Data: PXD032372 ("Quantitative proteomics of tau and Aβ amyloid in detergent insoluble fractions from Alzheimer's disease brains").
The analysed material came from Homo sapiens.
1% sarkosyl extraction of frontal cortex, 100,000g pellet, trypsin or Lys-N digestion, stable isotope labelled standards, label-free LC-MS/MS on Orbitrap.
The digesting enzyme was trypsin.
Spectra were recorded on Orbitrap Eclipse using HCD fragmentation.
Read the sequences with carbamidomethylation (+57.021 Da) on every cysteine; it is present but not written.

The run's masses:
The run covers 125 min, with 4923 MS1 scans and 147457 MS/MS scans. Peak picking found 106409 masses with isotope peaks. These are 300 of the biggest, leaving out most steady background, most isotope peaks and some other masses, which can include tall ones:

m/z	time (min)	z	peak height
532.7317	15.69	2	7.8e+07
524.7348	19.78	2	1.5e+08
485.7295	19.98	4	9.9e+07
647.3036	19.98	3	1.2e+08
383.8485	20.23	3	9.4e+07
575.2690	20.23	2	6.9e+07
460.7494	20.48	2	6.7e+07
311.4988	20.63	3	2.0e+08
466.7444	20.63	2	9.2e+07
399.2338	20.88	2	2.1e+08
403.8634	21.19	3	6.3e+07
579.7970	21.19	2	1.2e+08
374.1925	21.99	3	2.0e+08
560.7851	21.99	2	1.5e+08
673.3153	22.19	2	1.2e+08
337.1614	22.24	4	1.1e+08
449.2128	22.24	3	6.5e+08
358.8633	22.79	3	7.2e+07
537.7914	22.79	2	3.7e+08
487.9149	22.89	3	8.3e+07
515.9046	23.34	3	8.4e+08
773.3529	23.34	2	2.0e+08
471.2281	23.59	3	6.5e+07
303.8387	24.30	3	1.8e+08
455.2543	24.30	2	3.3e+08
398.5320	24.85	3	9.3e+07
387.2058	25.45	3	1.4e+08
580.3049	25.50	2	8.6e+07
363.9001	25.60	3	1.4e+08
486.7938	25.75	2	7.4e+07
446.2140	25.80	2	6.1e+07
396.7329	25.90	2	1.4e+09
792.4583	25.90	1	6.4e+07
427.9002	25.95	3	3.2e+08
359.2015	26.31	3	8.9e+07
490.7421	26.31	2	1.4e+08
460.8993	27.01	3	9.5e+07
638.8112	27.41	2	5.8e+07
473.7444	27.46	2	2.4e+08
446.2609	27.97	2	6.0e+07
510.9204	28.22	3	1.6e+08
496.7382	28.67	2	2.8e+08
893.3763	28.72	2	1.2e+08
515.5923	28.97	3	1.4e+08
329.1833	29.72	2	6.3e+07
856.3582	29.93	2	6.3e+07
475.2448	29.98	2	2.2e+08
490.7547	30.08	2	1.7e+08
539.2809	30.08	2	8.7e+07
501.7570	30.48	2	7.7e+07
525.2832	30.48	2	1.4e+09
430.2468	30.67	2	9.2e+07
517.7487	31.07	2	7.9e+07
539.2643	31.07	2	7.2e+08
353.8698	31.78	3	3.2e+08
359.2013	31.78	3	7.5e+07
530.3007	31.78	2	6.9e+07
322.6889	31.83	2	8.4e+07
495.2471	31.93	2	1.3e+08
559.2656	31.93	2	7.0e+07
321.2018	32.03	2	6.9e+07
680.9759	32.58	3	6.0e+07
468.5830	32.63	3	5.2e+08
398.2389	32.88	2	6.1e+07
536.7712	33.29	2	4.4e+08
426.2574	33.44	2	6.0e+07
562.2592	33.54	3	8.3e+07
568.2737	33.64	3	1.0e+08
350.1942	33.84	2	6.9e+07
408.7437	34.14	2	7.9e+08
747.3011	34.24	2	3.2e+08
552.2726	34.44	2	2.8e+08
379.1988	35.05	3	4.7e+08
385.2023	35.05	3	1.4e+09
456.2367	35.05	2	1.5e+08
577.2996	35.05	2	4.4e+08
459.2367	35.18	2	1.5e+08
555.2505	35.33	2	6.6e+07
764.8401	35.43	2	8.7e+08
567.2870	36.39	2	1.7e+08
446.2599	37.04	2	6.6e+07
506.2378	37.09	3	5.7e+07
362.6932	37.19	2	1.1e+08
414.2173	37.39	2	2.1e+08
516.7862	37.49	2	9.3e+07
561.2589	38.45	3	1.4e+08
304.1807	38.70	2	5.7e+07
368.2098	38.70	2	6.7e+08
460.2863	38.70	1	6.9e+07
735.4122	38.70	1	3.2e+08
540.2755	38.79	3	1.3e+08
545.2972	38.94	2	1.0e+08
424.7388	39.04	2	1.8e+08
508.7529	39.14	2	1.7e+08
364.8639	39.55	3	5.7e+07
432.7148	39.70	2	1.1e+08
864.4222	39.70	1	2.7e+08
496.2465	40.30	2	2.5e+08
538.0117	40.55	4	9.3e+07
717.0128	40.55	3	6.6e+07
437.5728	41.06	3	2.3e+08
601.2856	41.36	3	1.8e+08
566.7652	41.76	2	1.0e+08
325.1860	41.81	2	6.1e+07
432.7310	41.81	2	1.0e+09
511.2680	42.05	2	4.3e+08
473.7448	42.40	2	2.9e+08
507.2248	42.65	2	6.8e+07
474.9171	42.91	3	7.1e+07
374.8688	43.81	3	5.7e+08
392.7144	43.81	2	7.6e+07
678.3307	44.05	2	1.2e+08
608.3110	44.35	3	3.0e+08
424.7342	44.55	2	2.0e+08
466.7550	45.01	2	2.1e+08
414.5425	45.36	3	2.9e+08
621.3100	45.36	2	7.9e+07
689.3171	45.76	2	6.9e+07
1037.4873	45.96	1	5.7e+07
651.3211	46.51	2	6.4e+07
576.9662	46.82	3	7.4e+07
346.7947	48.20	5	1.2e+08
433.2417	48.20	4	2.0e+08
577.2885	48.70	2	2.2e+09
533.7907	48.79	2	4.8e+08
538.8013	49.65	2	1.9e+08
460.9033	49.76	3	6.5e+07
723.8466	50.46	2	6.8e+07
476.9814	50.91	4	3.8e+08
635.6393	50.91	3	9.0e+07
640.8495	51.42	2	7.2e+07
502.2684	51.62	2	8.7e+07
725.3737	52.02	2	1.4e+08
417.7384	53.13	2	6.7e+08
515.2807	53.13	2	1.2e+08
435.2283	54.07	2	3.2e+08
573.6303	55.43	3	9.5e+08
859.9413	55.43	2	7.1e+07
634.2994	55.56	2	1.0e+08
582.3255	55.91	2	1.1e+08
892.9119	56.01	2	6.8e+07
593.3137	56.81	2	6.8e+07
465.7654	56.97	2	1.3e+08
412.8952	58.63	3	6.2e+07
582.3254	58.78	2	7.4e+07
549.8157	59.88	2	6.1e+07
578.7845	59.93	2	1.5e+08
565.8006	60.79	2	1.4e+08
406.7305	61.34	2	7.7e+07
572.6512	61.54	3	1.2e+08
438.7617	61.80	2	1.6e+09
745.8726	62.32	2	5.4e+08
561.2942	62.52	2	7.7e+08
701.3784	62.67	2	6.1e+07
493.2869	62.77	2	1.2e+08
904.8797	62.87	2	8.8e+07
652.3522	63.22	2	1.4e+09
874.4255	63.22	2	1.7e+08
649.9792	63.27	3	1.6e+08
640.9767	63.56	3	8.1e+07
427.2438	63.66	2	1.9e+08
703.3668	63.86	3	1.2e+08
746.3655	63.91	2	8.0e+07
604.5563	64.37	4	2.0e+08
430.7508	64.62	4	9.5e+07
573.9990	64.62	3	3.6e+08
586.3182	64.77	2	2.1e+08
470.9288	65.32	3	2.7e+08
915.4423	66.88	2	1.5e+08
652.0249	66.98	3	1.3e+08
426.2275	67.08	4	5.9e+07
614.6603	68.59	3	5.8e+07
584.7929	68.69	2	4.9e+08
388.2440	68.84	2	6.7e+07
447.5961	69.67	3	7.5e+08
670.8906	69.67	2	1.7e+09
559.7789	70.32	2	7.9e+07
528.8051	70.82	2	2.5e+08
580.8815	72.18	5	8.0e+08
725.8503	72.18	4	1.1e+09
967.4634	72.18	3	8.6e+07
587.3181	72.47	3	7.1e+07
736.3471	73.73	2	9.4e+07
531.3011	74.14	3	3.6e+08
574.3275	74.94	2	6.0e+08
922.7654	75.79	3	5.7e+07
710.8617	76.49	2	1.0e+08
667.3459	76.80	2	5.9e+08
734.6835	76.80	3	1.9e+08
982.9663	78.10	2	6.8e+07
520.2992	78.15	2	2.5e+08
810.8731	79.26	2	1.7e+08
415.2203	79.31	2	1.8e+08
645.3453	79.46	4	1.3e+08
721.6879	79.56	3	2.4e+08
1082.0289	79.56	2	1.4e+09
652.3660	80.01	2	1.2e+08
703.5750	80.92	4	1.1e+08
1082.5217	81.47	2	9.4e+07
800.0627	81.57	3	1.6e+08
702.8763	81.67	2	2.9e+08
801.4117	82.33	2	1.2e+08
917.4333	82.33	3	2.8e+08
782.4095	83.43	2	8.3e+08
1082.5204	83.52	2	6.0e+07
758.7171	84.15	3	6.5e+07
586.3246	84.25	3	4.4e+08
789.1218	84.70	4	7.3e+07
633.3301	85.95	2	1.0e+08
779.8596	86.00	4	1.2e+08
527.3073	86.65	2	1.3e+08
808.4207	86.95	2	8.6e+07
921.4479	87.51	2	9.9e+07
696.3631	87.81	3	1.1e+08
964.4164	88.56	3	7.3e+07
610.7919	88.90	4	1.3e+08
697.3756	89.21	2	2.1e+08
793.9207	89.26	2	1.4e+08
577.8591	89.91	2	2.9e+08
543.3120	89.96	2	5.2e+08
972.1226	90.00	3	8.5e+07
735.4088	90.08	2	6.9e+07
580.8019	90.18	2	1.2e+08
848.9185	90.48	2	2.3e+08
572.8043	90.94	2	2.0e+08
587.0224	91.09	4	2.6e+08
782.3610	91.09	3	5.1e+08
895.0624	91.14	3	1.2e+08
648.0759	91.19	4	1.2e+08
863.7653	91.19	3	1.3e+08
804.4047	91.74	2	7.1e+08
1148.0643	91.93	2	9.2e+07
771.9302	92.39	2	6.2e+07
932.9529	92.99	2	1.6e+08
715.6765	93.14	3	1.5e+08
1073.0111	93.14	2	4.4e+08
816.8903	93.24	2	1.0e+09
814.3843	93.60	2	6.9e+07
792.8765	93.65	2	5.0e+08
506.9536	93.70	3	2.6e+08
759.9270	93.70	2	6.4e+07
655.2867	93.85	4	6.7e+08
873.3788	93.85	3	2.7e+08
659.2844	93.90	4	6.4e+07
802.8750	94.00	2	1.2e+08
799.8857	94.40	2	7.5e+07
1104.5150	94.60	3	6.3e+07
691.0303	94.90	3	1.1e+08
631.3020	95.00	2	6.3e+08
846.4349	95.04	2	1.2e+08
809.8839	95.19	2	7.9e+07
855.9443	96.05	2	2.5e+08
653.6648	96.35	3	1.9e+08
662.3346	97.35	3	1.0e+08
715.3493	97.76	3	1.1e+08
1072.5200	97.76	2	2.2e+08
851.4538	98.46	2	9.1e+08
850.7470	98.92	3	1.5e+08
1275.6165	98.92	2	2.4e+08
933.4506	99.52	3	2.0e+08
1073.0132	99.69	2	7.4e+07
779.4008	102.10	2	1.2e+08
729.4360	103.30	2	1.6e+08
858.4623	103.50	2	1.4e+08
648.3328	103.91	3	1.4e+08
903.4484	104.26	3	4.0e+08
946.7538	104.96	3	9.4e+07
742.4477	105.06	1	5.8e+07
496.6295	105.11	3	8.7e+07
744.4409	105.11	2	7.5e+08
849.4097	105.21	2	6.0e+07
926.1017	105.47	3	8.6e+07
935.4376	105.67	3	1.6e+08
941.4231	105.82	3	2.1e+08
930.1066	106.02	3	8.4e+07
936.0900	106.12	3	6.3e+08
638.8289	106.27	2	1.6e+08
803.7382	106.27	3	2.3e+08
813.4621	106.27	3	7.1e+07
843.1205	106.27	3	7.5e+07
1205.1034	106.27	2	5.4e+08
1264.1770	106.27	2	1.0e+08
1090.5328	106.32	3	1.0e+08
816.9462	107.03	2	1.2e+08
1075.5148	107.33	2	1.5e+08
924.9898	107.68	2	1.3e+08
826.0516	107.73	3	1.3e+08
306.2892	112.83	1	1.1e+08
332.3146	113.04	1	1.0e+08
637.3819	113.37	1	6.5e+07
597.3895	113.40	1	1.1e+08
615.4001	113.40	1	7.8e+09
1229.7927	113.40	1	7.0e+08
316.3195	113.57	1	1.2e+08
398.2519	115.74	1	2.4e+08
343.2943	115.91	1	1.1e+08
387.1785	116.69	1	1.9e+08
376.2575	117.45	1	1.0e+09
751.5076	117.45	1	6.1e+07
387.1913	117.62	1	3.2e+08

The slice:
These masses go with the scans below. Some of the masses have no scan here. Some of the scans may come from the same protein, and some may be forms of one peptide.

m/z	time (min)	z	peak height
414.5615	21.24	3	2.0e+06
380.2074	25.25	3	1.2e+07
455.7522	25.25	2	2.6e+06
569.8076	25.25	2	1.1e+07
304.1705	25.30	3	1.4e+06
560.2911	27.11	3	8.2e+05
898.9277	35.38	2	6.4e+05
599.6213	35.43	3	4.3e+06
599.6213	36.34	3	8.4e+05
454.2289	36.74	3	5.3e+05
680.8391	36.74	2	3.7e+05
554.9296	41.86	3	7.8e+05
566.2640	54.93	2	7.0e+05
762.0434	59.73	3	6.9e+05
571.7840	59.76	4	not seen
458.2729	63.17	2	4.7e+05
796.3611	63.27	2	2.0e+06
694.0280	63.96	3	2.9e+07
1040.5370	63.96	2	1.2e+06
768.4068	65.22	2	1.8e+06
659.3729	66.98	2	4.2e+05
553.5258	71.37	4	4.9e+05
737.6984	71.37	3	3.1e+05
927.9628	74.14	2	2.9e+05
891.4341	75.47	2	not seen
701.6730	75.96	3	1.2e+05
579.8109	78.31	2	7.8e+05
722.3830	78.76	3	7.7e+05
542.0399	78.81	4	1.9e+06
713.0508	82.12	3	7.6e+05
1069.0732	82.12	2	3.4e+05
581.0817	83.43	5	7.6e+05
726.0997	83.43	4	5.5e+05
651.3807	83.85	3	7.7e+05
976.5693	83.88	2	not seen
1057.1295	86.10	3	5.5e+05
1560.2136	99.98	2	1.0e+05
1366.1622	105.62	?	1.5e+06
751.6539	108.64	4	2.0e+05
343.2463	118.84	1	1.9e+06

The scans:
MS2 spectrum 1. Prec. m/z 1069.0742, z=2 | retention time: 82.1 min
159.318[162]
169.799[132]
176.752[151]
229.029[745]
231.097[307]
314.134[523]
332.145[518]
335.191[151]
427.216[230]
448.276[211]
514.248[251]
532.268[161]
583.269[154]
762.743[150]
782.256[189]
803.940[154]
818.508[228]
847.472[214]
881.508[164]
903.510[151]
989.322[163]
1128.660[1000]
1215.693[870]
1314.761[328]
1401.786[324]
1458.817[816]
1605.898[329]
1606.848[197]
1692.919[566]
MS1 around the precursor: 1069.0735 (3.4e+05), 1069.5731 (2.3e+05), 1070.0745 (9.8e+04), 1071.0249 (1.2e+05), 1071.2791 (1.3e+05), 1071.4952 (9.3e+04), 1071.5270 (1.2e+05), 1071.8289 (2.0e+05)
Explained peaks: 1128.66: y11; 1215.69: y12; 1458.82: y15; 1692.92: y17; 314.13: b3-H2O; 332.15: b3; 1605.90: y16; 1314.76: y13; 1401.79: y14; 231.10: b2; 514.25: b5-H2O; 427.22: b4-H2O; 818.51: y7; 448.28: y4; 532.27: b5; 903.51: y18²⁺; 335.19: y3
Possible identities:
1) TETISFGSVSPGGVKLEISTK (confidence 99%)
Source protein: Band 4.1-like protein 3 (EPB41L3, Q9Y2J2)

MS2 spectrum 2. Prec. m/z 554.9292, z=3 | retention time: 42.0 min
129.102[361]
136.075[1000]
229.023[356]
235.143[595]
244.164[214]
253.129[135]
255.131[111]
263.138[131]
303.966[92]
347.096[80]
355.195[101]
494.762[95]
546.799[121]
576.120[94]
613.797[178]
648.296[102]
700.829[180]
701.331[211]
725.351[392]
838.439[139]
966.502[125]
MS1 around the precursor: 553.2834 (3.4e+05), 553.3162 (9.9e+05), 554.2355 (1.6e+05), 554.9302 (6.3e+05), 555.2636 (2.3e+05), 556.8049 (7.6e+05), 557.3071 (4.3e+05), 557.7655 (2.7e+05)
Explained peaks: 136.08: imm Y; 235.14: a2; 725.35: y6; 129.10: y1-H2O; 244.16: y2; 701.33: y12²⁺ M+1; 700.83: y12²⁺; 613.80: y10²⁺; 838.44: y7; 263.14: b2; 966.50: y8; 648.30: y11-H2O²⁺; 355.20: y3-H2O
Possible identities:
1) VYSSMEQLSQHEPK (confidence 90%)
Source protein: Microtubule-associated serine/threonine-protein kinase 1 (MAST1, Q9Y2H9)

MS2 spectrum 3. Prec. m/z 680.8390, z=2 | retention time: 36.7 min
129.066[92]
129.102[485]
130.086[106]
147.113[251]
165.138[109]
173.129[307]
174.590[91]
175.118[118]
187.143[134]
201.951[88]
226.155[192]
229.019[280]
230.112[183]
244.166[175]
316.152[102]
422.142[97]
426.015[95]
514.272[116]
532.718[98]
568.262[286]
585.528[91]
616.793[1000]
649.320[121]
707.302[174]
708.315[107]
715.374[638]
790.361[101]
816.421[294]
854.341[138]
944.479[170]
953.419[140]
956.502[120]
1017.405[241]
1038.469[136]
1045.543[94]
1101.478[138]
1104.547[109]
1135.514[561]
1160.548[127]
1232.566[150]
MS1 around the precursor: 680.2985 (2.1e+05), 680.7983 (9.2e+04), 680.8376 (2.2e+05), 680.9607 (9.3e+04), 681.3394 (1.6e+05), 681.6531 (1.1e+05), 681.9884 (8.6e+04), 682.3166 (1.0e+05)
Explained peaks: 616.79: y11²⁺; 1135.51: y10; 129.10: y1-H2O; 568.26: y10²⁺; 147.11: y1; 226.16: b2; 1232.57: y11; 1101.48: b10; 1038.47: y9; 130.09: y1-NH3
Possible identities:
1) KPPGENDFDTIK (confidence 90%)
Source protein: Microtubule-associated serine/threonine-protein kinase 1 (MAST1, Q9Y2H9)

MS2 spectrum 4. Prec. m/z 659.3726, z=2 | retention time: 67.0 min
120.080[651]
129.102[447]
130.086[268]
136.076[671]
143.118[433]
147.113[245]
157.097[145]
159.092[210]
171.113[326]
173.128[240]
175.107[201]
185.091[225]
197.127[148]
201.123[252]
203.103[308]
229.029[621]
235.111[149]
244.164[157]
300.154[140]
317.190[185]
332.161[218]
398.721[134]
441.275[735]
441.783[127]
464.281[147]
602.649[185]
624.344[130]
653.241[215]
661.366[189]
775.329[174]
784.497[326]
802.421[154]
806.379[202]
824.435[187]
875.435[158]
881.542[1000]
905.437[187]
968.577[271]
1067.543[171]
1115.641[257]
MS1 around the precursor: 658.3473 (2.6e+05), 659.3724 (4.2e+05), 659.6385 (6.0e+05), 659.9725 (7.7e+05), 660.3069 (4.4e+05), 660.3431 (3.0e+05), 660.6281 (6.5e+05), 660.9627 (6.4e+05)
Explained peaks: 881.54: y9; 441.28: y9²⁺; 120.08: imm F; 129.10: y1-H2O; 143.12: int VA-CO; 171.11: int VA; 784.50: y8; 203.10: b2; 968.58: y10; 130.09: y1-NH3; 1115.64: y11; 201.12: int TV; 147.11: y1; 173.13: int TV-CO; 185.09: b2-H2O; 332.16: b3-H2O; 175.11: a2; 197.13: int PV
Possible identities:
1) TTFSPPVVAATVK (confidence 90%)
Source protein: Rap1 GTPase-activating protein 2 (RAP1GAP2, Q684P5)

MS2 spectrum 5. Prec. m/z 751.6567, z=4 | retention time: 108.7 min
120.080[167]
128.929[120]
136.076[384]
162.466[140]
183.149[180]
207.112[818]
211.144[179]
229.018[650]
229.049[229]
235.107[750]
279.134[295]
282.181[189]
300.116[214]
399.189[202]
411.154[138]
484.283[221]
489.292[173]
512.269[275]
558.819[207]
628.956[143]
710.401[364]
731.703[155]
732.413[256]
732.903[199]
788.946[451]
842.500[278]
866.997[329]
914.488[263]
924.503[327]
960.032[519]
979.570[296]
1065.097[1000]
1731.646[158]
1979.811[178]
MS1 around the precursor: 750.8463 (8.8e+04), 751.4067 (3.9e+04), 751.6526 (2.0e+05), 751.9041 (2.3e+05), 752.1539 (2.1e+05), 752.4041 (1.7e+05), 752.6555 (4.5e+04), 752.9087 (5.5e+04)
Explained peaks: 1065.10: y19²⁺; 207.11: a2; 235.11: b2; 960.03: y17²⁺; 788.95: y13²⁺; 136.08: imm Y; 710.40: y19³⁺; 867.00: y15²⁺; 924.50: y16²⁺; 979.57: y8; 842.50: y7; 512.27: int PDSVL; 732.41: y12²⁺; 300.12: int PDS; 558.82: y9²⁺; 399.19: int PDSV; 282.18: int PLA; 183.15: int LP-CO; 211.14: int LP; 120.08: imm F
Possible identities:
1) AYEPDSVLPLADGVLSFIHHQIIELAR (confidence 90%)
Source protein: Microtubule-associated serine/threonine-protein kinase 1 (MAST1, Q9Y2H9)

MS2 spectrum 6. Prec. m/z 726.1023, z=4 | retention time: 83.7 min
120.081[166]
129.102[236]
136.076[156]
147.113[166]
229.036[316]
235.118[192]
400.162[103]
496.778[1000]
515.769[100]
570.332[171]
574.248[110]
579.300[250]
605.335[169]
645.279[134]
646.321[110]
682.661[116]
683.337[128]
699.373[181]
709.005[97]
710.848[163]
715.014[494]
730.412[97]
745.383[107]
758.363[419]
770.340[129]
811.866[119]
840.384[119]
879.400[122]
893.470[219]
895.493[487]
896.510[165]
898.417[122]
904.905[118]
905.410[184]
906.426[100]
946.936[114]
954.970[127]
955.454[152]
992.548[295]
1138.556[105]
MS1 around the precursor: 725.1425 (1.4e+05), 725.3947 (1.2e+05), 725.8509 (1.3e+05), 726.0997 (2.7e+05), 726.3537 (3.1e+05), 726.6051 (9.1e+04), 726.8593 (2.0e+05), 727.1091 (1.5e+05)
Explained peaks: 496.78: y10²⁺; 895.49: y9; 992.55: y10; 905.41: b17²⁺ M+1; 699.37: y7; 570.33: y6; 120.08: imm F; 710.85: b13²⁺; 770.34: b7; 811.87: b15²⁺; 840.38: b16²⁺; 904.91: b17²⁺; 646.32: b12²⁺; 400.16: b3
Possible identities:
1) DFHGELALHSLAESDGETPPVEGLGAPR (confidence 90%)
Source protein: Microtubule-associated serine/threonine-protein kinase 1 (MAST1, Q9Y2H9)

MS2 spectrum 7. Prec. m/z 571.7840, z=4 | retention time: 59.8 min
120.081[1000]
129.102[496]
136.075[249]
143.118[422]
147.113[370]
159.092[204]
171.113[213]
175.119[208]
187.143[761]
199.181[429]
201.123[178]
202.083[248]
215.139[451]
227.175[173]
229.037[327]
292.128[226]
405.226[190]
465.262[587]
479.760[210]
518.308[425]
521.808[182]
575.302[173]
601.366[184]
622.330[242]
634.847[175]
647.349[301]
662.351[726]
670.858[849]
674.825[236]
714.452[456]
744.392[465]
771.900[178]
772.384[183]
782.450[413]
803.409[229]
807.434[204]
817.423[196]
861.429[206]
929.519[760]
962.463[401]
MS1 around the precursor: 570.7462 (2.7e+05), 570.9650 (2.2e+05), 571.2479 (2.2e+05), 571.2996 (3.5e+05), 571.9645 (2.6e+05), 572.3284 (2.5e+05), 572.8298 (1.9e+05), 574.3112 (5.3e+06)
Explained peaks: 120.08: imm F; 518.31: b4; 962.46: y7; 647.35: b5; 674.83: y11²⁺; 175.12: y1; 861.43: y6; 159.09: imm W; 817.42: b7-H2O; 405.23: b3
Possible identities:
1) RTFLETSTDTAVTNEWEKR (confidence 90%)
Source protein: Band 4.1-like protein 3 (EPB41L3, Q9Y2J2)

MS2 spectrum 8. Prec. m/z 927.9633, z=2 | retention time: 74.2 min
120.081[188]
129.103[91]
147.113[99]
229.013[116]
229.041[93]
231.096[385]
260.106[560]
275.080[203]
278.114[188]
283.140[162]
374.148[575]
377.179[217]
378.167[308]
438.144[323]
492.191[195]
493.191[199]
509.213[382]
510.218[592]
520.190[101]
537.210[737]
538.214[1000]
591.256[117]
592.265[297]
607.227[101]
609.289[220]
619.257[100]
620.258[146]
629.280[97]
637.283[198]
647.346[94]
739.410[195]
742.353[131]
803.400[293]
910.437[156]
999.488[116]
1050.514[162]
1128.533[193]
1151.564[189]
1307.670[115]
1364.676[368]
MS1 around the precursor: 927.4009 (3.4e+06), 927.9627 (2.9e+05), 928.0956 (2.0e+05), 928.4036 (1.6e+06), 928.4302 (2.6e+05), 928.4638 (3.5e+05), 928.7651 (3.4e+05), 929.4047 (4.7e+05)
Explained peaks: 231.10: b2; 1364.68: y13; 378.17: b3; 1151.56: y10; 120.08: imm F; 1050.51: y9; 1307.67: y12; 147.11: y1; 647.35: y5; 129.10: y1-H2O
Possible identities:
1) TEFIGGVTSTSQSWVQK (confidence 99%)
Source protein: Band 4.1-like protein 3 (EPB41L3, Q9Y2J2)

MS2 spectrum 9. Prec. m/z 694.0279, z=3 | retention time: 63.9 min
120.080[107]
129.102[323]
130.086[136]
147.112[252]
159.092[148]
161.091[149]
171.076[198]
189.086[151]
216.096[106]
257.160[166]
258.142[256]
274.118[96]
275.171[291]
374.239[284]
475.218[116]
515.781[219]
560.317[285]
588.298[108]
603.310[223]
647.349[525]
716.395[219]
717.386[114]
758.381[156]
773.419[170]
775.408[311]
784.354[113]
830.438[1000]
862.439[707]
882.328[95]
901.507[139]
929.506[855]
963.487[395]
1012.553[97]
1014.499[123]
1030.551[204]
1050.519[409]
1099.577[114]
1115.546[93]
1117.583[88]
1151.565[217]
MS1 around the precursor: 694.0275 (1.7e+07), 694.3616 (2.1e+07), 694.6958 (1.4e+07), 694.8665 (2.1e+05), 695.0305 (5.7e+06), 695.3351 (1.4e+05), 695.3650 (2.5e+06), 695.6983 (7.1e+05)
Against scan 8, this peptide measures about 225.15 Da heavier. Recurring here: scan 8's y1, y5, y9 and y10. Moved by the same mass: that scan's b3 to 603.31 (b5 here).
Explained peaks: 830.44: b8; 929.51: b9; 862.44: y7; 647.35: y5; 1050.52: y9; 963.49: y8; 129.10: y1-H2O; 775.41: y6; 275.17: y2; 560.32: y4; 374.24: y3; 258.14: y2-NH3; 147.11: y1; 603.31: b5; 515.78: b10²⁺; 716.40: b6; 1151.57: y10; 1030.55: b10; 171.08: int TS-H2O; 773.42: b7; 257.16: y2-H2O; 758.38: y6-NH3; 189.09: int TS; 161.09: int TS-CO; 159.09: imm W; 901.51: a9; 130.09: y1-NH3; 475.22: int PTEF; 1099.58: b11-H2O; 588.30: int PTEFI; 120.08: imm F; 216.10: int SQ; 274.12: int SW; 1117.58: b11
Possible identities:
1) KPTEFIGGVTSTSQSWVQK (confidence 99%)
Source protein: Band 4.1-like protein 3 (EPB41L3, Q9Y2J2)

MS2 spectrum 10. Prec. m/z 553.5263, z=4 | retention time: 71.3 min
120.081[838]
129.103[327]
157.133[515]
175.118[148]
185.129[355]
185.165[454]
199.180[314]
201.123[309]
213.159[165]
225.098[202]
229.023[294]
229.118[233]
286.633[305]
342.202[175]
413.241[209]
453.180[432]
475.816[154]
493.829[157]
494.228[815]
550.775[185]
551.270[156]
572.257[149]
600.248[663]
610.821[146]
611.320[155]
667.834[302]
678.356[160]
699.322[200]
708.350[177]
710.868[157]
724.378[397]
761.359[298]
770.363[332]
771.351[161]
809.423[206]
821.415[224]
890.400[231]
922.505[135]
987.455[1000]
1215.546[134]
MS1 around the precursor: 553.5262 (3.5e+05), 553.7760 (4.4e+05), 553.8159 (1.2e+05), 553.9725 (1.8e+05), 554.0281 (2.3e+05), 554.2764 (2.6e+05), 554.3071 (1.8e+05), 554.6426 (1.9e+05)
Explained peaks: 987.46: y8; 120.08: imm F; 494.23: y8²⁺; 600.25: b5; 157.13: int AI-CO; 453.18: b4; 185.13: int AI; 770.36: b7; 129.10: y1-H2O; 201.12: int LD-CO; 761.36: y6; 229.12: int LD; 890.40: y7; 413.24: int AILD; 225.10: b2; 699.32: b6; 550.78: y9²⁺; 342.20: int ILD; 572.26: a5; 1215.55: y10
Possible identities:
1) SHNNFVAILDLPEGEHQYK (confidence 99%)
Source protein: 5'-AMP-activated protein kinase subunit beta-1 (PRKAB1, Q9Y478)

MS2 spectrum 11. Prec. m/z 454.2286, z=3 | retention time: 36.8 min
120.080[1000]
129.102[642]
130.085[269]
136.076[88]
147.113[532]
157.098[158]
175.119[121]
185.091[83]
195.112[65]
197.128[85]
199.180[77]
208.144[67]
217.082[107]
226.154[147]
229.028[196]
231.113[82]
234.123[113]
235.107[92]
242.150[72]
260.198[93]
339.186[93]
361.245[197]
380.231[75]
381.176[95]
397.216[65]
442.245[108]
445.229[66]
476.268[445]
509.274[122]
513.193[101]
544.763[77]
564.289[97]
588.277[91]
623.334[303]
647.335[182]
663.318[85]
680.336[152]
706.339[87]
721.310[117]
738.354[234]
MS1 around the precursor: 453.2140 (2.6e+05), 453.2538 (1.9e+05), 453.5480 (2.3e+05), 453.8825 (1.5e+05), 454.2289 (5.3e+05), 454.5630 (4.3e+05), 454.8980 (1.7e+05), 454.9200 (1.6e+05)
Explained peaks: 120.08: imm F; 129.10: y1-H2O; 147.11: y1; 476.27: y4; 623.33: y5; 130.09: y1-NH3; 738.35: b7; 361.25: y3; 226.15: b2; 509.27: b5; 721.31: b7-NH3; 217.08: int DT; 513.19: int PGEND; 381.18: int PPGE; 260.20: y2; 380.23: b4; 208.14: b2-H2O; 195.11: int PP
Possible identities:
1) KPPGENDFDTIK (confidence 99%)
Source protein: Microtubule-associated serine/threonine-protein kinase 1 (MAST1, Q9Y2H9)

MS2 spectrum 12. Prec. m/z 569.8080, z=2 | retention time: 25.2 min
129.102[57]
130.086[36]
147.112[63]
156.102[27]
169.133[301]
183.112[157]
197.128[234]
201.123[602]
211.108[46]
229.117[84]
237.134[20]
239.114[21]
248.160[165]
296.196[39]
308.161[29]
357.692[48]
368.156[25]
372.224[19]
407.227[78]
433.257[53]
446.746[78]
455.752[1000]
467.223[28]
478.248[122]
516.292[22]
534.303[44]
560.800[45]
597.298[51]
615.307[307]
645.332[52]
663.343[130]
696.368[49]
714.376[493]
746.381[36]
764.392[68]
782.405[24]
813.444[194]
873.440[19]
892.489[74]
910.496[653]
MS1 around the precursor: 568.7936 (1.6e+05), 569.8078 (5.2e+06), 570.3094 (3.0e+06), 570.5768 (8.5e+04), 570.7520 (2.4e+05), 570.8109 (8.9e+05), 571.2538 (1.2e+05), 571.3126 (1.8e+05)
Explained peaks: 455.75: y8²⁺; 910.50: y8; 201.12: a2; 714.38: y6; 615.31: y5; 169.13: int VP-CO; 197.13: int VP; 813.44: y7; 248.16: y2; 663.34: int PVVHTE; 478.25: y4; 229.12: b2; 446.75: y8-H2O²⁺; 407.23: y7²⁺; 892.49: y8-H2O; 147.11: y1; 129.10: y1-H2O; 433.26: int PVVH; 597.30: y5-H2O; 696.37: y6-H2O; 357.69: y6²⁺; 211.11: b2-H2O; 560.80: precursor-H2O²⁺; 534.30: int PVVHT; 296.20: int VPV; 130.09: y1-NH3; 308.16: y5²⁺; 467.22: int VHTE; 368.16: int HTE; 239.11: int HT; 237.13: int VH; 873.44: b8-H2O
Possible identities:
1) EVPVVHTETK (confidence 99%)
Source protein: Band 4.1-like protein 3 (EPB41L3, Q9Y2J2)

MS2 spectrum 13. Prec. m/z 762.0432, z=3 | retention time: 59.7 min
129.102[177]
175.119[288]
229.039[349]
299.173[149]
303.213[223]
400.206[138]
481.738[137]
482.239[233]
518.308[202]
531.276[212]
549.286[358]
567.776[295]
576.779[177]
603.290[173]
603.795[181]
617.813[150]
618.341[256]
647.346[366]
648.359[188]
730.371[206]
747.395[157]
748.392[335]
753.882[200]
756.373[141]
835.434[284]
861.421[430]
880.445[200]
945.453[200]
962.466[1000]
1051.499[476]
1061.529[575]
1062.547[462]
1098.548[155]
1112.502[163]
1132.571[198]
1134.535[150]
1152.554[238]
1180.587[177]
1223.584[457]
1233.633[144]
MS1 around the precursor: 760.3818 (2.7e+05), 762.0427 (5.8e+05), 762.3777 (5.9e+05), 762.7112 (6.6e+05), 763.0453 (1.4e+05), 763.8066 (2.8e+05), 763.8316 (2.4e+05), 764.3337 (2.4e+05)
The same neutral mass as scan 7, at another charge and at about the same time. The peaks in common include scan 7's b4, b5, y1, y6 and y7.
Explained peaks: 962.47: y7; 1061.53: y8; 1051.50: b9; 1223.58: b11; 861.42: y6; 647.35: b5; 748.39: b6; 567.78: b10-H2O²⁺; 175.12: y1; 835.43: b7; 618.34: y4; 1152.55: b10; 303.21: y2; 531.28: y8²⁺; 518.31: b4; 945.45: y7-NH3; 1132.57: y9; 603.80: b11-NH3²⁺; 576.78: b10²⁺; 603.29: b11-H2O²⁺; 1134.54: b10-H2O; 1233.63: y10; 756.37: precursor-NH3³⁺; 481.74: y7²⁺
Possible identities:
1) RTFLETSTDTAVTNEWEKR (confidence 99%)
Source protein: Band 4.1-like protein 3 (EPB41L3, Q9Y2J2)

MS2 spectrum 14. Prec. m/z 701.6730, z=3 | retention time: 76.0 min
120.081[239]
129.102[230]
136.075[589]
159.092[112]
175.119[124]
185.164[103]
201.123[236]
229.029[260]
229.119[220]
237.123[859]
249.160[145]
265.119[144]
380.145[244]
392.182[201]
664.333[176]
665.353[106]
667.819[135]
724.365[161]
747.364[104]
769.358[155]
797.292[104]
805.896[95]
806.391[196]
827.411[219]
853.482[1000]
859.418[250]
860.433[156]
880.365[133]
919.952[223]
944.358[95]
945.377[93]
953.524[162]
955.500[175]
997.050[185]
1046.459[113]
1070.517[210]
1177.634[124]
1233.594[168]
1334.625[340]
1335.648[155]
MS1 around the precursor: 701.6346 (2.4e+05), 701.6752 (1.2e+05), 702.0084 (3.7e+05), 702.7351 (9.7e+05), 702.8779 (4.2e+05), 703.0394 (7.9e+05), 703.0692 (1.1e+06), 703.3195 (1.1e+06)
Explained peaks: 237.12: a2; 136.08: imm Y; 1334.63: y10; 380.15: b3; 201.12: int DL-CO; 919.95: y14²⁺; 229.12: int DL; 827.41: y6; 1070.52: y8; 392.18: int YDL; 955.50: y7; 1233.59: y9; 724.37: y11²⁺; 265.12: b2; 667.82: y10²⁺; 175.12: y1; 805.90: y12²⁺
Possible identities:
1) TYDLYITYDKYYQTPR (confidence 99%)
Source protein: Ubiquitin-like-conjugating enzyme ATG3 (ATG3, Q9NT62)

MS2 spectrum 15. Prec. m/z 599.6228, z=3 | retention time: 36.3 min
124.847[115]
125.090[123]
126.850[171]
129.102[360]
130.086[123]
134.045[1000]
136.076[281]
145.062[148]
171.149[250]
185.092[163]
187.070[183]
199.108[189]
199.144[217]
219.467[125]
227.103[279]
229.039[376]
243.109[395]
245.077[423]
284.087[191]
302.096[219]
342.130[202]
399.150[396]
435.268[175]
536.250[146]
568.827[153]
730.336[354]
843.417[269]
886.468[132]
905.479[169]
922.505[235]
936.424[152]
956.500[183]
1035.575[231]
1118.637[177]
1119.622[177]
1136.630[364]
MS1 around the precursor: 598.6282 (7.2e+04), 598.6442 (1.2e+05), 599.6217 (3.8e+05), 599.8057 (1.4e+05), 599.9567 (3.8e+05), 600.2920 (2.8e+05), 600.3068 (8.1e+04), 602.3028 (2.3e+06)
Explained peaks: 134.05: y1; 245.08: y2-H2O; 399.15: int PEDG; 1136.63: b10; 227.10: int PE; 171.15: a2; 922.51: b8; 1035.58: b9; 302.10: y3-H2O; 199.14: b2; 342.13: int PED; 199.11: int TP; 187.07: int GE; 1119.62: b10-NH3; 1118.64: b10-H2O; 435.27: b4; 905.48: b8-NH3; 568.83: b10²⁺
Possible identities:
1) VVVHKETEITPEDGED (confidence 90%)
Source protein: Band 4.1-like protein 3 (EPB41L3, Q9Y2J2)

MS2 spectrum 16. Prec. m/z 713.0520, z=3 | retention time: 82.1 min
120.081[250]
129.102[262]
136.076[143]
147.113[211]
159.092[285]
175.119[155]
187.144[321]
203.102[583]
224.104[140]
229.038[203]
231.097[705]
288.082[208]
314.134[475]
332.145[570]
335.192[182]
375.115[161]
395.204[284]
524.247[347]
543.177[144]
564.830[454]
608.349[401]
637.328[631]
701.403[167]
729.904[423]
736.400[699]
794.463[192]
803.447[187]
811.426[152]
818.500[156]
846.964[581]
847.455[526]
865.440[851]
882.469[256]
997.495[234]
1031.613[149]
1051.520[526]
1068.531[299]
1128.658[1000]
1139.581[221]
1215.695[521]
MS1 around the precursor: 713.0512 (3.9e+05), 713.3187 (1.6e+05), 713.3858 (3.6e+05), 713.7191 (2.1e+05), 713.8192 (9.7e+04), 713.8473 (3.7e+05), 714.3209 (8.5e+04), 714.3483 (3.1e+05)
Same neutral mass as scan 1, at another charge and at about the same time. The peaks in common include scan 1's b2, b3, y3, y7, y11 and y12.
Explained peaks: 1128.66: y11; 231.10: b2; 203.10: a2; 846.96: y17²⁺; 332.15: b3; 1215.70: y12; 314.13: b3-H2O; 564.83: y11²⁺; 729.90: y15²⁺; 608.35: y12²⁺; 159.09: y3-H2O²⁺; 129.10: y1-H2O; 120.08: imm F; 147.11: y1; 803.45: y16²⁺; 335.19: y3; 701.40: y14²⁺; 818.50: y7; 1031.61: y10
Possible identities:
1) TETISFGSVSPGGVKLEISTK (confidence 99%)
Source protein: Band 4.1-like protein 3 (EPB41L3, Q9Y2J2)
Another precursor seems to contribute: DDGSWEVIEGYR, charge 2, m/z 713.32; its peaks: 175.12: y1; 288.08: b3; 375.12: b4; 395.20: y3; 524.25: y4; 637.33: y5; 736.40: y6; 865.44: y7; 1051.52: y8

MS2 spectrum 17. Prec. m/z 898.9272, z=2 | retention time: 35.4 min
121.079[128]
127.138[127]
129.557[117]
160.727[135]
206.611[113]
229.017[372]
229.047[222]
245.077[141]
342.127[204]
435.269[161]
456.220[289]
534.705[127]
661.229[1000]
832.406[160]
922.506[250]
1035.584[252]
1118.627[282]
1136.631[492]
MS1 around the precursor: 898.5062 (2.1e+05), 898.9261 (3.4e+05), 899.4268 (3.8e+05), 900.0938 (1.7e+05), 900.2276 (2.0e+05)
Same neutral mass as scan 15, at another charge. Shared peaks include that scan's b4, b8, b9 and b10.
Explained peaks: 661.23: y6; 1136.63: b10; 1118.63: b10-H2O; 1035.58: b9; 922.51: b8; 342.13: int PED; 435.27: b4; 832.41: b15²⁺; 245.08: y2-H2O
Possible identities:
1) VVVHKETEITPEDGED (confidence 90%)
Source protein: Band 4.1-like protein 3 (EPB41L3, Q9Y2J2)

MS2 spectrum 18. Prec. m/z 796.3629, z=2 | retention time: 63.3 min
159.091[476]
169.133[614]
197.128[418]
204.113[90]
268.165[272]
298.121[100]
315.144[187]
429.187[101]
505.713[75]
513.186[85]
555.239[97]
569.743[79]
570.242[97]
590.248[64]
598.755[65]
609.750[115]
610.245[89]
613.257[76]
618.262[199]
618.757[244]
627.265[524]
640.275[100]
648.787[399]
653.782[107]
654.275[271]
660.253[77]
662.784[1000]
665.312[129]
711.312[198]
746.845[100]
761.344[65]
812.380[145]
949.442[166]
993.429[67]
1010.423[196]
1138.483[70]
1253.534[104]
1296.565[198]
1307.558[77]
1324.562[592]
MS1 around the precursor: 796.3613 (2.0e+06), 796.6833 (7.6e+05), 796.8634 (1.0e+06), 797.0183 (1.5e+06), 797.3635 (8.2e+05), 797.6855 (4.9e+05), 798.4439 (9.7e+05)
Explained peaks: none made
Possible identities: no reliable match

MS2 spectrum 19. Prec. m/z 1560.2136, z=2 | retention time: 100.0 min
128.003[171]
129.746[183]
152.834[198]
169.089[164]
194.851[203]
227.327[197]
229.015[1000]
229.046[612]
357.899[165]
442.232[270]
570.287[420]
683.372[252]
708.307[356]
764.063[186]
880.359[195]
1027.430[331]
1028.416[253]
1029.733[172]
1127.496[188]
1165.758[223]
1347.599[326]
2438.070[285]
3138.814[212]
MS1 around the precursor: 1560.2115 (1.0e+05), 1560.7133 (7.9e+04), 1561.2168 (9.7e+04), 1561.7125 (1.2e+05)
Explained peaks: 570.29: b6; 708.31: y6; 1027.43: y9; 442.23: b5; 683.37: b7; 880.36: y8
Possible identities:
1) ALADAQIPYSAVDQACVGYVFGDSTCGQR (confidence 60%)
Source protein: Sterol carrier protein 2 (SCP2, P22307), if the peptide is right

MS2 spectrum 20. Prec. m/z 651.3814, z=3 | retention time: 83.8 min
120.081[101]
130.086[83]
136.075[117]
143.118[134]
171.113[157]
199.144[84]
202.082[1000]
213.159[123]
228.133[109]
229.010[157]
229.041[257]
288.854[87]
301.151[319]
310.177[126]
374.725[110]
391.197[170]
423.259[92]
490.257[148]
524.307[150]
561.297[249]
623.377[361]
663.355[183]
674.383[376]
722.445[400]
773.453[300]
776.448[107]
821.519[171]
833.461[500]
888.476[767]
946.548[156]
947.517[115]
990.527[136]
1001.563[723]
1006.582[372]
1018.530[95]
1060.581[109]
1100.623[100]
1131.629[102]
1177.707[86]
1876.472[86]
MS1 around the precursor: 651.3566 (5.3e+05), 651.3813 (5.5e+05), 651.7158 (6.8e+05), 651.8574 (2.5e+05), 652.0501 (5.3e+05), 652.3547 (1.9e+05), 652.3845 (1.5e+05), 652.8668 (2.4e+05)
Explained peaks: 833.46: b8; 722.45: y6; 1006.58: y10; 623.38: y5; 663.36: b6; 821.52: y7; 171.11: b2; 946.55: b9; 524.31: y4; 143.12: a2; 310.18: y2; 136.08: imm Y; 228.13: int GIG; 1060.58: b11; 776.45: b7; 1131.63: b12; 423.26: y3; 130.09: y1-NH3
Possible identities:
1) VALQHNLGIGGAVVVTLYK (confidence 99%)
Source protein: Sterol carrier protein 2 (SCP2, P22307)

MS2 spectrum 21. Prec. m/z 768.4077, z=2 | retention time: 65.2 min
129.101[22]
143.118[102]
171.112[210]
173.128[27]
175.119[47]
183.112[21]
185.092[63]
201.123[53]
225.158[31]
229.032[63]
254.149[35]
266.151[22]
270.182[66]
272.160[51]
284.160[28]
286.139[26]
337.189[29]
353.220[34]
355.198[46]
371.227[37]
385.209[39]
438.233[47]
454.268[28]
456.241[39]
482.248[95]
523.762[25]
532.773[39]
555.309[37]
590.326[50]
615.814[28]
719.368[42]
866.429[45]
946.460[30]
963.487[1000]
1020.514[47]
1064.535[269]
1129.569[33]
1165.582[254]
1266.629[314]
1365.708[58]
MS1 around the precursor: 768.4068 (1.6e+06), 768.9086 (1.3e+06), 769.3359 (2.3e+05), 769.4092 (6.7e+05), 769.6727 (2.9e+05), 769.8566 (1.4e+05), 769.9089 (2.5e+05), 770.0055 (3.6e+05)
Explained peaks: 963.49: y8; 1266.63: y11; 1064.54: y9; 1165.58: y10; 171.11: b2; 143.12: a2; 482.25: y8²⁺; 270.18: b3; 1365.71: y12; 201.12: int VT; 272.16: int AVT; 590.33: y5; 175.12: y1; 866.43: y7; 719.37: y6; 532.77: y9²⁺; 371.23: b4; 555.31: b6-H2O; 254.15: int AVT-H2O; 353.22: b4-H2O; 946.46: y8-NH3; 454.27: b5-H2O; 173.13: int VT-CO; 523.76: y9-H2O²⁺; 183.11: int VT-H2O
Possible identities:
1) VAVTTTPFENTSIR (confidence 99%)
Source protein: Microtubule-associated serine/threonine-protein kinase 1 (MAST1, Q9Y2H9)

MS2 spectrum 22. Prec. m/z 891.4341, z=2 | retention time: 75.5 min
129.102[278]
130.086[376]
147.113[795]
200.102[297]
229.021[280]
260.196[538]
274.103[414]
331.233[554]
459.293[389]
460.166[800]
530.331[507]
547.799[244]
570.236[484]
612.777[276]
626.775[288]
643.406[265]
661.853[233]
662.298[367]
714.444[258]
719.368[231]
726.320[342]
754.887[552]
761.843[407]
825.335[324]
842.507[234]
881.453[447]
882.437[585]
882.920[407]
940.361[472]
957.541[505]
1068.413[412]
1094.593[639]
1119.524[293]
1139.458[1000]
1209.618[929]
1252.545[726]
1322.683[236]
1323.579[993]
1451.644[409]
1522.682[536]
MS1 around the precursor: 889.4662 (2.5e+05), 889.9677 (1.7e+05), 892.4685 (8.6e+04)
Explained peaks: 1139.46: b11; 1323.58: b13; 1209.62: y11; 460.17: b5; 147.11: y1; 1252.55: b12; 1094.59: y10; 882.44: precursor-H2O²⁺; 331.23: y3; 754.89: y14²⁺; 260.20: y2; 1522.68: b15; 530.33: y5; 957.54: y9; 570.24: b11²⁺; 940.36: b9; 274.10: b3; 1068.41: b10; 1451.64: b14; 761.84: b15²⁺; 882.92: precursor-NH3²⁺; 459.29: y4; 130.09: y1-NH3; 662.30: b13²⁺; 726.32: b14²⁺; 825.34: b8; 200.10: int QA; 626.78: b12²⁺; 129.10: y1-H2O; 643.41: y6; 714.44: y7; 547.80: y10²⁺; 842.51: y8; 661.85: y12²⁺; 719.37: y13²⁺
Possible identities:
1) TGDADIDHDQALAQAIK (confidence 99%)
Source protein: Band 4.1-like protein 3 (EPB41L3, Q9Y2J2)

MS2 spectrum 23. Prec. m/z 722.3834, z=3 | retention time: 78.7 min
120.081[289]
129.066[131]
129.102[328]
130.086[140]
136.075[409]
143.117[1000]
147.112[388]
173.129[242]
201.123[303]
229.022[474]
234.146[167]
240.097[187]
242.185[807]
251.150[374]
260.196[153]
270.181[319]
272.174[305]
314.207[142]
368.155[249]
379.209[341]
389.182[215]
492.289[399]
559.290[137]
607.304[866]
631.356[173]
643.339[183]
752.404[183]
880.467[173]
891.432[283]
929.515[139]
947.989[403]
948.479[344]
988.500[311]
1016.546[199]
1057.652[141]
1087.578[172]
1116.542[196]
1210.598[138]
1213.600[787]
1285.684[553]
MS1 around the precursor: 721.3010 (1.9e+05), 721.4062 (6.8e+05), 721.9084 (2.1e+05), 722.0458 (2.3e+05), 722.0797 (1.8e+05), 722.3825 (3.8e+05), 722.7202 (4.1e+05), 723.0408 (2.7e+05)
Explained peaks: 1285.68: y11; 136.08: imm Y; 492.29: b4; 147.11: y1; 251.15: b2; 379.21: b3; 129.10: y1-H2O; 988.50: y8; 120.08: imm F; 389.18: int PYQ; 643.34: y11²⁺; 752.40: b6; 631.36: y5; 880.47: b7; 1087.58: y9; 234.15: y2; 130.09: y1-NH3
Possible identities:
1) LHQLPYQPTVDELHFLSK (confidence 99%)
Source protein: Microtubule-associated serine/threonine-protein kinase 1 (MAST1, Q9Y2H9)

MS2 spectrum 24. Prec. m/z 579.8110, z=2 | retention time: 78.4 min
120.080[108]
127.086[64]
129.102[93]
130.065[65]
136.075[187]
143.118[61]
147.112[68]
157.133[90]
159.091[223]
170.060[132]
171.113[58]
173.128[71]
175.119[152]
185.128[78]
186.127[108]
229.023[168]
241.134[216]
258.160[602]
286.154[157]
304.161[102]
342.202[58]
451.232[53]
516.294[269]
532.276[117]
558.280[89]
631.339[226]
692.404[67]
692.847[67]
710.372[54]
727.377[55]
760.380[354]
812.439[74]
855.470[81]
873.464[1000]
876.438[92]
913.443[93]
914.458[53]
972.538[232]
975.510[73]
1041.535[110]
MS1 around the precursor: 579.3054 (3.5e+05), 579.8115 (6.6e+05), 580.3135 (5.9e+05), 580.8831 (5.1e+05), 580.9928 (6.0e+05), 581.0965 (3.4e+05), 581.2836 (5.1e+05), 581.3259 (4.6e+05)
Explained peaks: 873.46: y7; 258.16: a2; 760.38: y6; 972.54: y8; 631.34: y5; 159.09: imm W; 286.15: b2; 175.12: y1; 532.28: y4; 304.16: y2; 855.47: b7; 342.20: int VLE
Possible identities:
1) WVLEVVEER (confidence 99%)
Source protein: Microtubule-associated serine/threonine-protein kinase 1 (MAST1, Q9Y2H9)

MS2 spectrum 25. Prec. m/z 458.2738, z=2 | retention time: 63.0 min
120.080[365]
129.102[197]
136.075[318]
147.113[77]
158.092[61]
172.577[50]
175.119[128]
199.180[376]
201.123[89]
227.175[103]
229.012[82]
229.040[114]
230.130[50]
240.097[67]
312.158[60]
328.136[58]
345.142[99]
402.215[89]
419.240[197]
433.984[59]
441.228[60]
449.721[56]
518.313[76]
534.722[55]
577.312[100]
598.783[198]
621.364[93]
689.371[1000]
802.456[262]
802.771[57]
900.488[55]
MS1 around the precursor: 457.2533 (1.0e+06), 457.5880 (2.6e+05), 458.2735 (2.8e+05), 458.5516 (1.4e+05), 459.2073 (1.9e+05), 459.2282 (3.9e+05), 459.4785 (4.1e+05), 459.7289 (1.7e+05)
Explained peaks: 689.37: y6; 199.18: a2; 120.08: imm F; 802.46: y7; 419.24: y3; 175.12: y1; 227.18: b2; 402.22: y3-NH3; 518.31: y4; 158.09: y1-NH3
Possible identities:
1) LLGNVPFR (confidence 85%)
Source protein: Protocadherin-19 (PCDH19, Q8TAB3)

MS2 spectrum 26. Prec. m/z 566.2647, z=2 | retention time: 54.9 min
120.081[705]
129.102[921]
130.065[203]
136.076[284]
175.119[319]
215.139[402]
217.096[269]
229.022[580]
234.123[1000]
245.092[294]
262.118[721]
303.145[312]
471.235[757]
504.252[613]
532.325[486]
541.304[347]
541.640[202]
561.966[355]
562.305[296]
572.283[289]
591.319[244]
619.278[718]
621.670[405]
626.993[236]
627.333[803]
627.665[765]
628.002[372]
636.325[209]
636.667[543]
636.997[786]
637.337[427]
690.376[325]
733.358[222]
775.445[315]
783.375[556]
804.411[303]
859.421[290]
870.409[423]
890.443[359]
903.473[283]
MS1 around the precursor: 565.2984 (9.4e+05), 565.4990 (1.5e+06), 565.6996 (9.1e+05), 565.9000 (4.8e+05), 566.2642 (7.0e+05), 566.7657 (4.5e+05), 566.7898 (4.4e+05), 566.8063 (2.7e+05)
Explained peaks: 234.12: a2; 471.24: y4; 262.12: b2; 120.08: imm F; 783.38: y7; 870.41: y8; 303.15: y2; 245.09: b2-NH3; 572.28: y5
Possible identities:
1) NFSPNTPAHF (confidence 99%)
Source protein: Microtubule-associated serine/threonine-protein kinase 1 (MAST1, Q9Y2H9)

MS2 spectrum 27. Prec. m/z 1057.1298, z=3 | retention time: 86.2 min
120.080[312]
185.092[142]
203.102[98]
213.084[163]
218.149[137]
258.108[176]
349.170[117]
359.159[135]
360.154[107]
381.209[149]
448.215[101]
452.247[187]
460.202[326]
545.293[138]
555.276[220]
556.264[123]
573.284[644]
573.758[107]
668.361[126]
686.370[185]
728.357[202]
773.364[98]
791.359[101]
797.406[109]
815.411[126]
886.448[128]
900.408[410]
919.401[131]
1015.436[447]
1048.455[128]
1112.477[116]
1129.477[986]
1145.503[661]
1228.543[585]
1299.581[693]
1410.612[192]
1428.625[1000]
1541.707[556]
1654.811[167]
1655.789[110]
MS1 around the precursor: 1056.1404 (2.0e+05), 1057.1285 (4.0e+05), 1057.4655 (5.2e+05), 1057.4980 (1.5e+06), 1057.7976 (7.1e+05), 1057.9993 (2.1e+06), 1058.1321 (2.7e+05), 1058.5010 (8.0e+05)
Explained peaks: 1299.58: y24²⁺; 1145.50: y10; 1228.54: y11-H2O; 460.20: y8²⁺; 120.08: imm F; 213.08: b2; 185.09: a2; 919.40: y8; 1048.46: y9; 360.15: b3; 448.22: y4; 791.36: y7
Possible identities:
1) DPFPDVVHLEEQDSGGSNTPEQDDLSEGR (confidence 90%)
Source protein: Microtubule-associated serine/threonine-protein kinase 1 (MAST1, Q9Y2H9)

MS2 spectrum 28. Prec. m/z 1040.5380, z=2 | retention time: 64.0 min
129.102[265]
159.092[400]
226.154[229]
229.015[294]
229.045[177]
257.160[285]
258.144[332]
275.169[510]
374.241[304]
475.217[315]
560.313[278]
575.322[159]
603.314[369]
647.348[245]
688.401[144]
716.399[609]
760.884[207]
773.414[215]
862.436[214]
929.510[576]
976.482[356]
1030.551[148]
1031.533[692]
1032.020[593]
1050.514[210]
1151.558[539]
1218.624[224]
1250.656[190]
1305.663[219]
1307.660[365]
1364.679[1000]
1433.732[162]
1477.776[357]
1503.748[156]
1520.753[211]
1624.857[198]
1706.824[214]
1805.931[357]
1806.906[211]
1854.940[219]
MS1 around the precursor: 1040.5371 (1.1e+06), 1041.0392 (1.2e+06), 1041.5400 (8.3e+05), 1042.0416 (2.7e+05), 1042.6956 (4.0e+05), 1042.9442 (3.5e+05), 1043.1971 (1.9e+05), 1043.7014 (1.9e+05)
The same neutral mass as scan 9, in a different charge state and at about the same time. Shared peaks include scan 9's b10, y2, y3, y4, y5, y7, y9 and y10.
Explained peaks: 1364.68: y13; 1031.53: precursor-H2O²⁺; 716.40: b6; 1032.02: precursor-NH3²⁺; 929.51: b9; 1151.56: y10; 275.17: y2; 159.09: imm W; 603.31: b5; 1307.66: y12; 1477.78: y14; 1805.93: b17; 976.48: y18²⁺; 258.14: y2-NH3; 475.22: int PTEF; 374.24: y3; 257.16: y2-H2O; 560.31: y4; 129.10: y1-H2O; 647.35: y5; 226.15: b2; 1218.62: b12; 1854.94: y17; 1305.66: b13; 773.41: b7; 862.44: y7; 1706.82: b16; 1520.75: b15; 1050.51: y9; 760.88: b15²⁺; 1624.86: y15; 1250.66: y11; 1433.73: b14; 1503.75: b15-NH3; 1030.55: b10; 688.40: a6
Possible identities:
1) KPTEFIGGVTSTSQSWVQK (confidence 99%)
Source protein: Band 4.1-like protein 3 (EPB41L3, Q9Y2J2)

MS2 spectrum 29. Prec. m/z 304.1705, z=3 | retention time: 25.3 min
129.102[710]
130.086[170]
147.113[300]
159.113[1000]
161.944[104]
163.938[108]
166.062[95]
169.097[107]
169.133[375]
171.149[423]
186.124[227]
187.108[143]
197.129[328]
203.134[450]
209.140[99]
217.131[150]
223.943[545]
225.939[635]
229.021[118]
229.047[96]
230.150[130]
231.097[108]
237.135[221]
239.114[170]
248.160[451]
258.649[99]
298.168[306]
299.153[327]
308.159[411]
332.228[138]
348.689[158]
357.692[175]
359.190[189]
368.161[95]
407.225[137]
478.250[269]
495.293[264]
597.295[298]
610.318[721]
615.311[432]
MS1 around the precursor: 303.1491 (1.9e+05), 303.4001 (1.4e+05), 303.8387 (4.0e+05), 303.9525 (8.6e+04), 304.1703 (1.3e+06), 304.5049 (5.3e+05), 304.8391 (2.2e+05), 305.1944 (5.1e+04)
Relative to scan 12, this peptide measures about 228.11 Da lighter. Shared peaks include that scan's y1, y2, y4, y5, y5²⁺, y6²⁺ and y7²⁺.
Explained peaks: 129.10: y1-H2O; 248.16: y2; 615.31: y5; 308.16: y5²⁺; 169.13: a2; 197.13: b2; 299.15: y5-H2O²⁺; 298.17: precursor-H2O³⁺; 147.11: y1; 597.30: y5-H2O; 478.25: y4; 237.14: int VH; 359.19: y3-H2O; 357.69: y6²⁺; 130.09: y1-NH3; 239.11: int HT; 348.69: y6-H2O²⁺; 217.13: b4²⁺; 407.23: y7²⁺; 230.15: y2-H2O; 231.10: int TE; 209.14: int VH-CO; 258.65: b5-H2O²⁺
Possible identities:
1) PVVHTETK (confidence 99%)
Source protein: Band 4.1-like protein 3 (EPB41L3, Q9Y2J2)

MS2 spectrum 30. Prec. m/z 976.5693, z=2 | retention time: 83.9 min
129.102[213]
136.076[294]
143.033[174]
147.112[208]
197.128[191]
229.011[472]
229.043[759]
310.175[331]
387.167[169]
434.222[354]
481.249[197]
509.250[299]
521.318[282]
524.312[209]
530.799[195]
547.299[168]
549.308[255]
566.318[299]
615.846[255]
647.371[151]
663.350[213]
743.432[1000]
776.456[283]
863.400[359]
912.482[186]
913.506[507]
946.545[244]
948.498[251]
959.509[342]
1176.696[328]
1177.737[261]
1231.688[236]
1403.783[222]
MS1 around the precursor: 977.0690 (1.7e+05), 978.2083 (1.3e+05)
Same neutral mass as scan 20, at another charge and at about the same time. Shared peaks include scan 20's b6, b7, b9, y2 and y4.
Explained peaks: 310.18: y2; 1176.70: y12; 566.32: b12²⁺; 136.08: imm Y; 776.46: b7; 521.32: a5; 549.31: b5; 615.85: b13²⁺; 946.55: b9; 663.35: b6; 129.10: y1-H2O; 524.31: y4; 147.11: y1; 530.80: b11²⁺
Possible identities:
1) VALQHNLGIGGAVVVTLYK (confidence 99%)
Source protein: Sterol carrier protein 2 (SCP2, P22307)

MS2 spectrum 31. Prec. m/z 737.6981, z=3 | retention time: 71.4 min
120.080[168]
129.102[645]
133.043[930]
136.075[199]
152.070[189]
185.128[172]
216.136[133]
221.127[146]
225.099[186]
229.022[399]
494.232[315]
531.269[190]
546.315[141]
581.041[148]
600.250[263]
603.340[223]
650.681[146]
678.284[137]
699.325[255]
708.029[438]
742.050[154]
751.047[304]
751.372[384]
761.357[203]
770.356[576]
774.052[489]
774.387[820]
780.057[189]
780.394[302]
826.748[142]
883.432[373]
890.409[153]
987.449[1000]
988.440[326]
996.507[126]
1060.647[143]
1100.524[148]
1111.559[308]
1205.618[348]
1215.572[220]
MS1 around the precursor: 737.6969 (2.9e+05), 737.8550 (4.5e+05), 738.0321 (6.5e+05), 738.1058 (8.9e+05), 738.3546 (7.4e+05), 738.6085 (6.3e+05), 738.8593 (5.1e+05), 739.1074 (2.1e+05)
The same neutral mass as scan 10, in a different charge state and at about the same time. Recurring here: scan 10's b5, b6, b7, y6, y7, y8, y8²⁺ and y10.
Explained peaks: 987.45: y8; 129.10: y1-H2O; 770.36: b7; 883.43: b8; 494.23: y8²⁺; 1111.56: b10; 600.25: b5; 699.33: b6; 1215.57: y10; 761.36: y6; 136.08: imm Y; 225.10: b2; 120.08: imm F; 890.41: y7; 1100.52: y9; 678.28: int PEGEHQ; 996.51: b9
Possible identities:
1) SHNNFVAILDLPEGEHQYK (confidence 99%)
Source protein: 5'-AMP-activated protein kinase subunit beta-1 (PRKAB1, Q9Y478)

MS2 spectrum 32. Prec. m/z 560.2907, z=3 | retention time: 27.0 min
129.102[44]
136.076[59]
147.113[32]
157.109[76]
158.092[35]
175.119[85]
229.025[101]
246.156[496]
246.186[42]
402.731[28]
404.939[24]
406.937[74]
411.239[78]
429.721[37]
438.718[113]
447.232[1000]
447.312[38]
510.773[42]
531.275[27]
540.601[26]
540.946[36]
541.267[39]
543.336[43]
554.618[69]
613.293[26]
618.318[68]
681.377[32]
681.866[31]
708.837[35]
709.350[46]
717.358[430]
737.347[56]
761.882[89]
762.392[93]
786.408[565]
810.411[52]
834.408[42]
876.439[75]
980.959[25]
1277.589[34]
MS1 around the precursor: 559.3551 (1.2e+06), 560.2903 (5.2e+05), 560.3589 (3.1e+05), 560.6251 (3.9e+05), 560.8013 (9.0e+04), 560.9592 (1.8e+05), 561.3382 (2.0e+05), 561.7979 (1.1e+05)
Explained peaks: 447.23: b8²⁺; 786.41: y8; 246.16: y2; 717.36: b14²⁺; 438.72: b8-NH3²⁺; 761.88: y15²⁺; 175.12: y1; 157.11: y1-H2O; 554.62: precursor-NH3³⁺; 618.32: y6; 158.09: y1-NH3; 531.28: b10²⁺
Possible identities:
1) RPPRPSSDPAGSLDAR (confidence 90%)
Source protein: Microtubule-associated serine/threonine-protein kinase 1 (MAST1, Q9Y2H9)

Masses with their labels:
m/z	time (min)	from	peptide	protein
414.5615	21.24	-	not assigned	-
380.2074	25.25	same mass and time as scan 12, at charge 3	EVPVVHTETK	EPB41L3
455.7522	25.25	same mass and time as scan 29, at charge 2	PVVHTETK	EPB41L3
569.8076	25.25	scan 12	EVPVVHTETK	EPB41L3
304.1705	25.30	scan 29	PVVHTETK	EPB41L3
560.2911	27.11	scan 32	RPPRPSSDPAGSLDAR	MAST1
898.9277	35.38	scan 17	VVVHKETEITPEDGED	EPB41L3
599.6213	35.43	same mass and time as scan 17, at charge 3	VVVHKETEITPEDGED	EPB41L3
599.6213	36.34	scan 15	VVVHKETEITPEDGED	EPB41L3
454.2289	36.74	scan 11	KPPGENDFDTIK	MAST1
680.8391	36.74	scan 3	KPPGENDFDTIK	MAST1
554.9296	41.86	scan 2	VYSSMEQLSQHEPK	MAST1
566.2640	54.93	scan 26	NFSPNTPAHF	MAST1
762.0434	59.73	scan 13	RTFLETSTDTAVTNEWEKR	EPB41L3
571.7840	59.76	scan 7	RTFLETSTDTAVTNEWEKR	EPB41L3
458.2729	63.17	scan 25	LLGNVPFR	PCDH19
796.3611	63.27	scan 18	not assigned	-
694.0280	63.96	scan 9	KPTEFIGGVTSTSQSWVQK	EPB41L3
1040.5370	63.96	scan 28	KPTEFIGGVTSTSQSWVQK	EPB41L3
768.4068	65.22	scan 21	VAVTTTPFENTSIR	MAST1
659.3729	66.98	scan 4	TTFSPPVVAATVK	RAP1GAP2
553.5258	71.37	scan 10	SHNNFVAILDLPEGEHQYK	PRKAB1
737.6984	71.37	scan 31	SHNNFVAILDLPEGEHQYK	PRKAB1
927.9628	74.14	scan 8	TEFIGGVTSTSQSWVQK	EPB41L3
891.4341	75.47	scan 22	TGDADIDHDQALAQAIK	EPB41L3
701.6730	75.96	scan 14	TYDLYITYDKYYQTPR	ATG3
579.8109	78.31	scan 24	WVLEVVEER	MAST1
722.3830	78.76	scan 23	LHQLPYQPTVDELHFLSK	MAST1
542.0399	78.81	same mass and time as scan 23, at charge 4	LHQLPYQPTVDELHFLSK	MAST1
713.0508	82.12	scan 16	TETISFGSVSPGGVKLEISTK	EPB41L3
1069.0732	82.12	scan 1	TETISFGSVSPGGVKLEISTK	EPB41L3
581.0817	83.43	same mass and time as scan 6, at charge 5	DFHGELALHSLAESDGETPPVEGLGAPR	MAST1
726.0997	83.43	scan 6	DFHGELALHSLAESDGETPPVEGLGAPR	MAST1
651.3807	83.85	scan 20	VALQHNLGIGGAVVVTLYK	SCP2
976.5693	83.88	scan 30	VALQHNLGIGGAVVVTLYK	SCP2
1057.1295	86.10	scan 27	DPFPDVVHLEEQDSGGSNTPEQDDLSEGR	MAST1
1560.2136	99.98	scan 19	ALADAQIPYSAVDQACVGYVFGDSTCGQR (uncertain)	SCP2, if the peptide is right
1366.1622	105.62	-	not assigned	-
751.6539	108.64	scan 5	AYEPDSVLPLADGVLSFIHHQIIELAR	MAST1
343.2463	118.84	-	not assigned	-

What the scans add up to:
- Scans 1, 7, 8, 9, 12, 13, 15, 16, 17, 22, 28 and 29: 8 peptides of Band 4.1-like protein 3 (EPB41L3, Q9Y2J2). These scans cover residues 740-758, 807-825, 953-983, 1042-1058 and 1072-1087 of its 1087 residues.
- Scans 2, 3, 5, 6, 11, 21, 23, 24, 26, 27 and 32: 10 peptides of Microtubule-associated serine/threonine-protein kinase 1 (MAST1, Q9Y2H9). These scans cover residues 67-76, 118-135, 203-229, 333-361, 367-378, 714-727, 821-836, 1047-1060, 1297-1324 and 1480-1488 of its 1570 residues.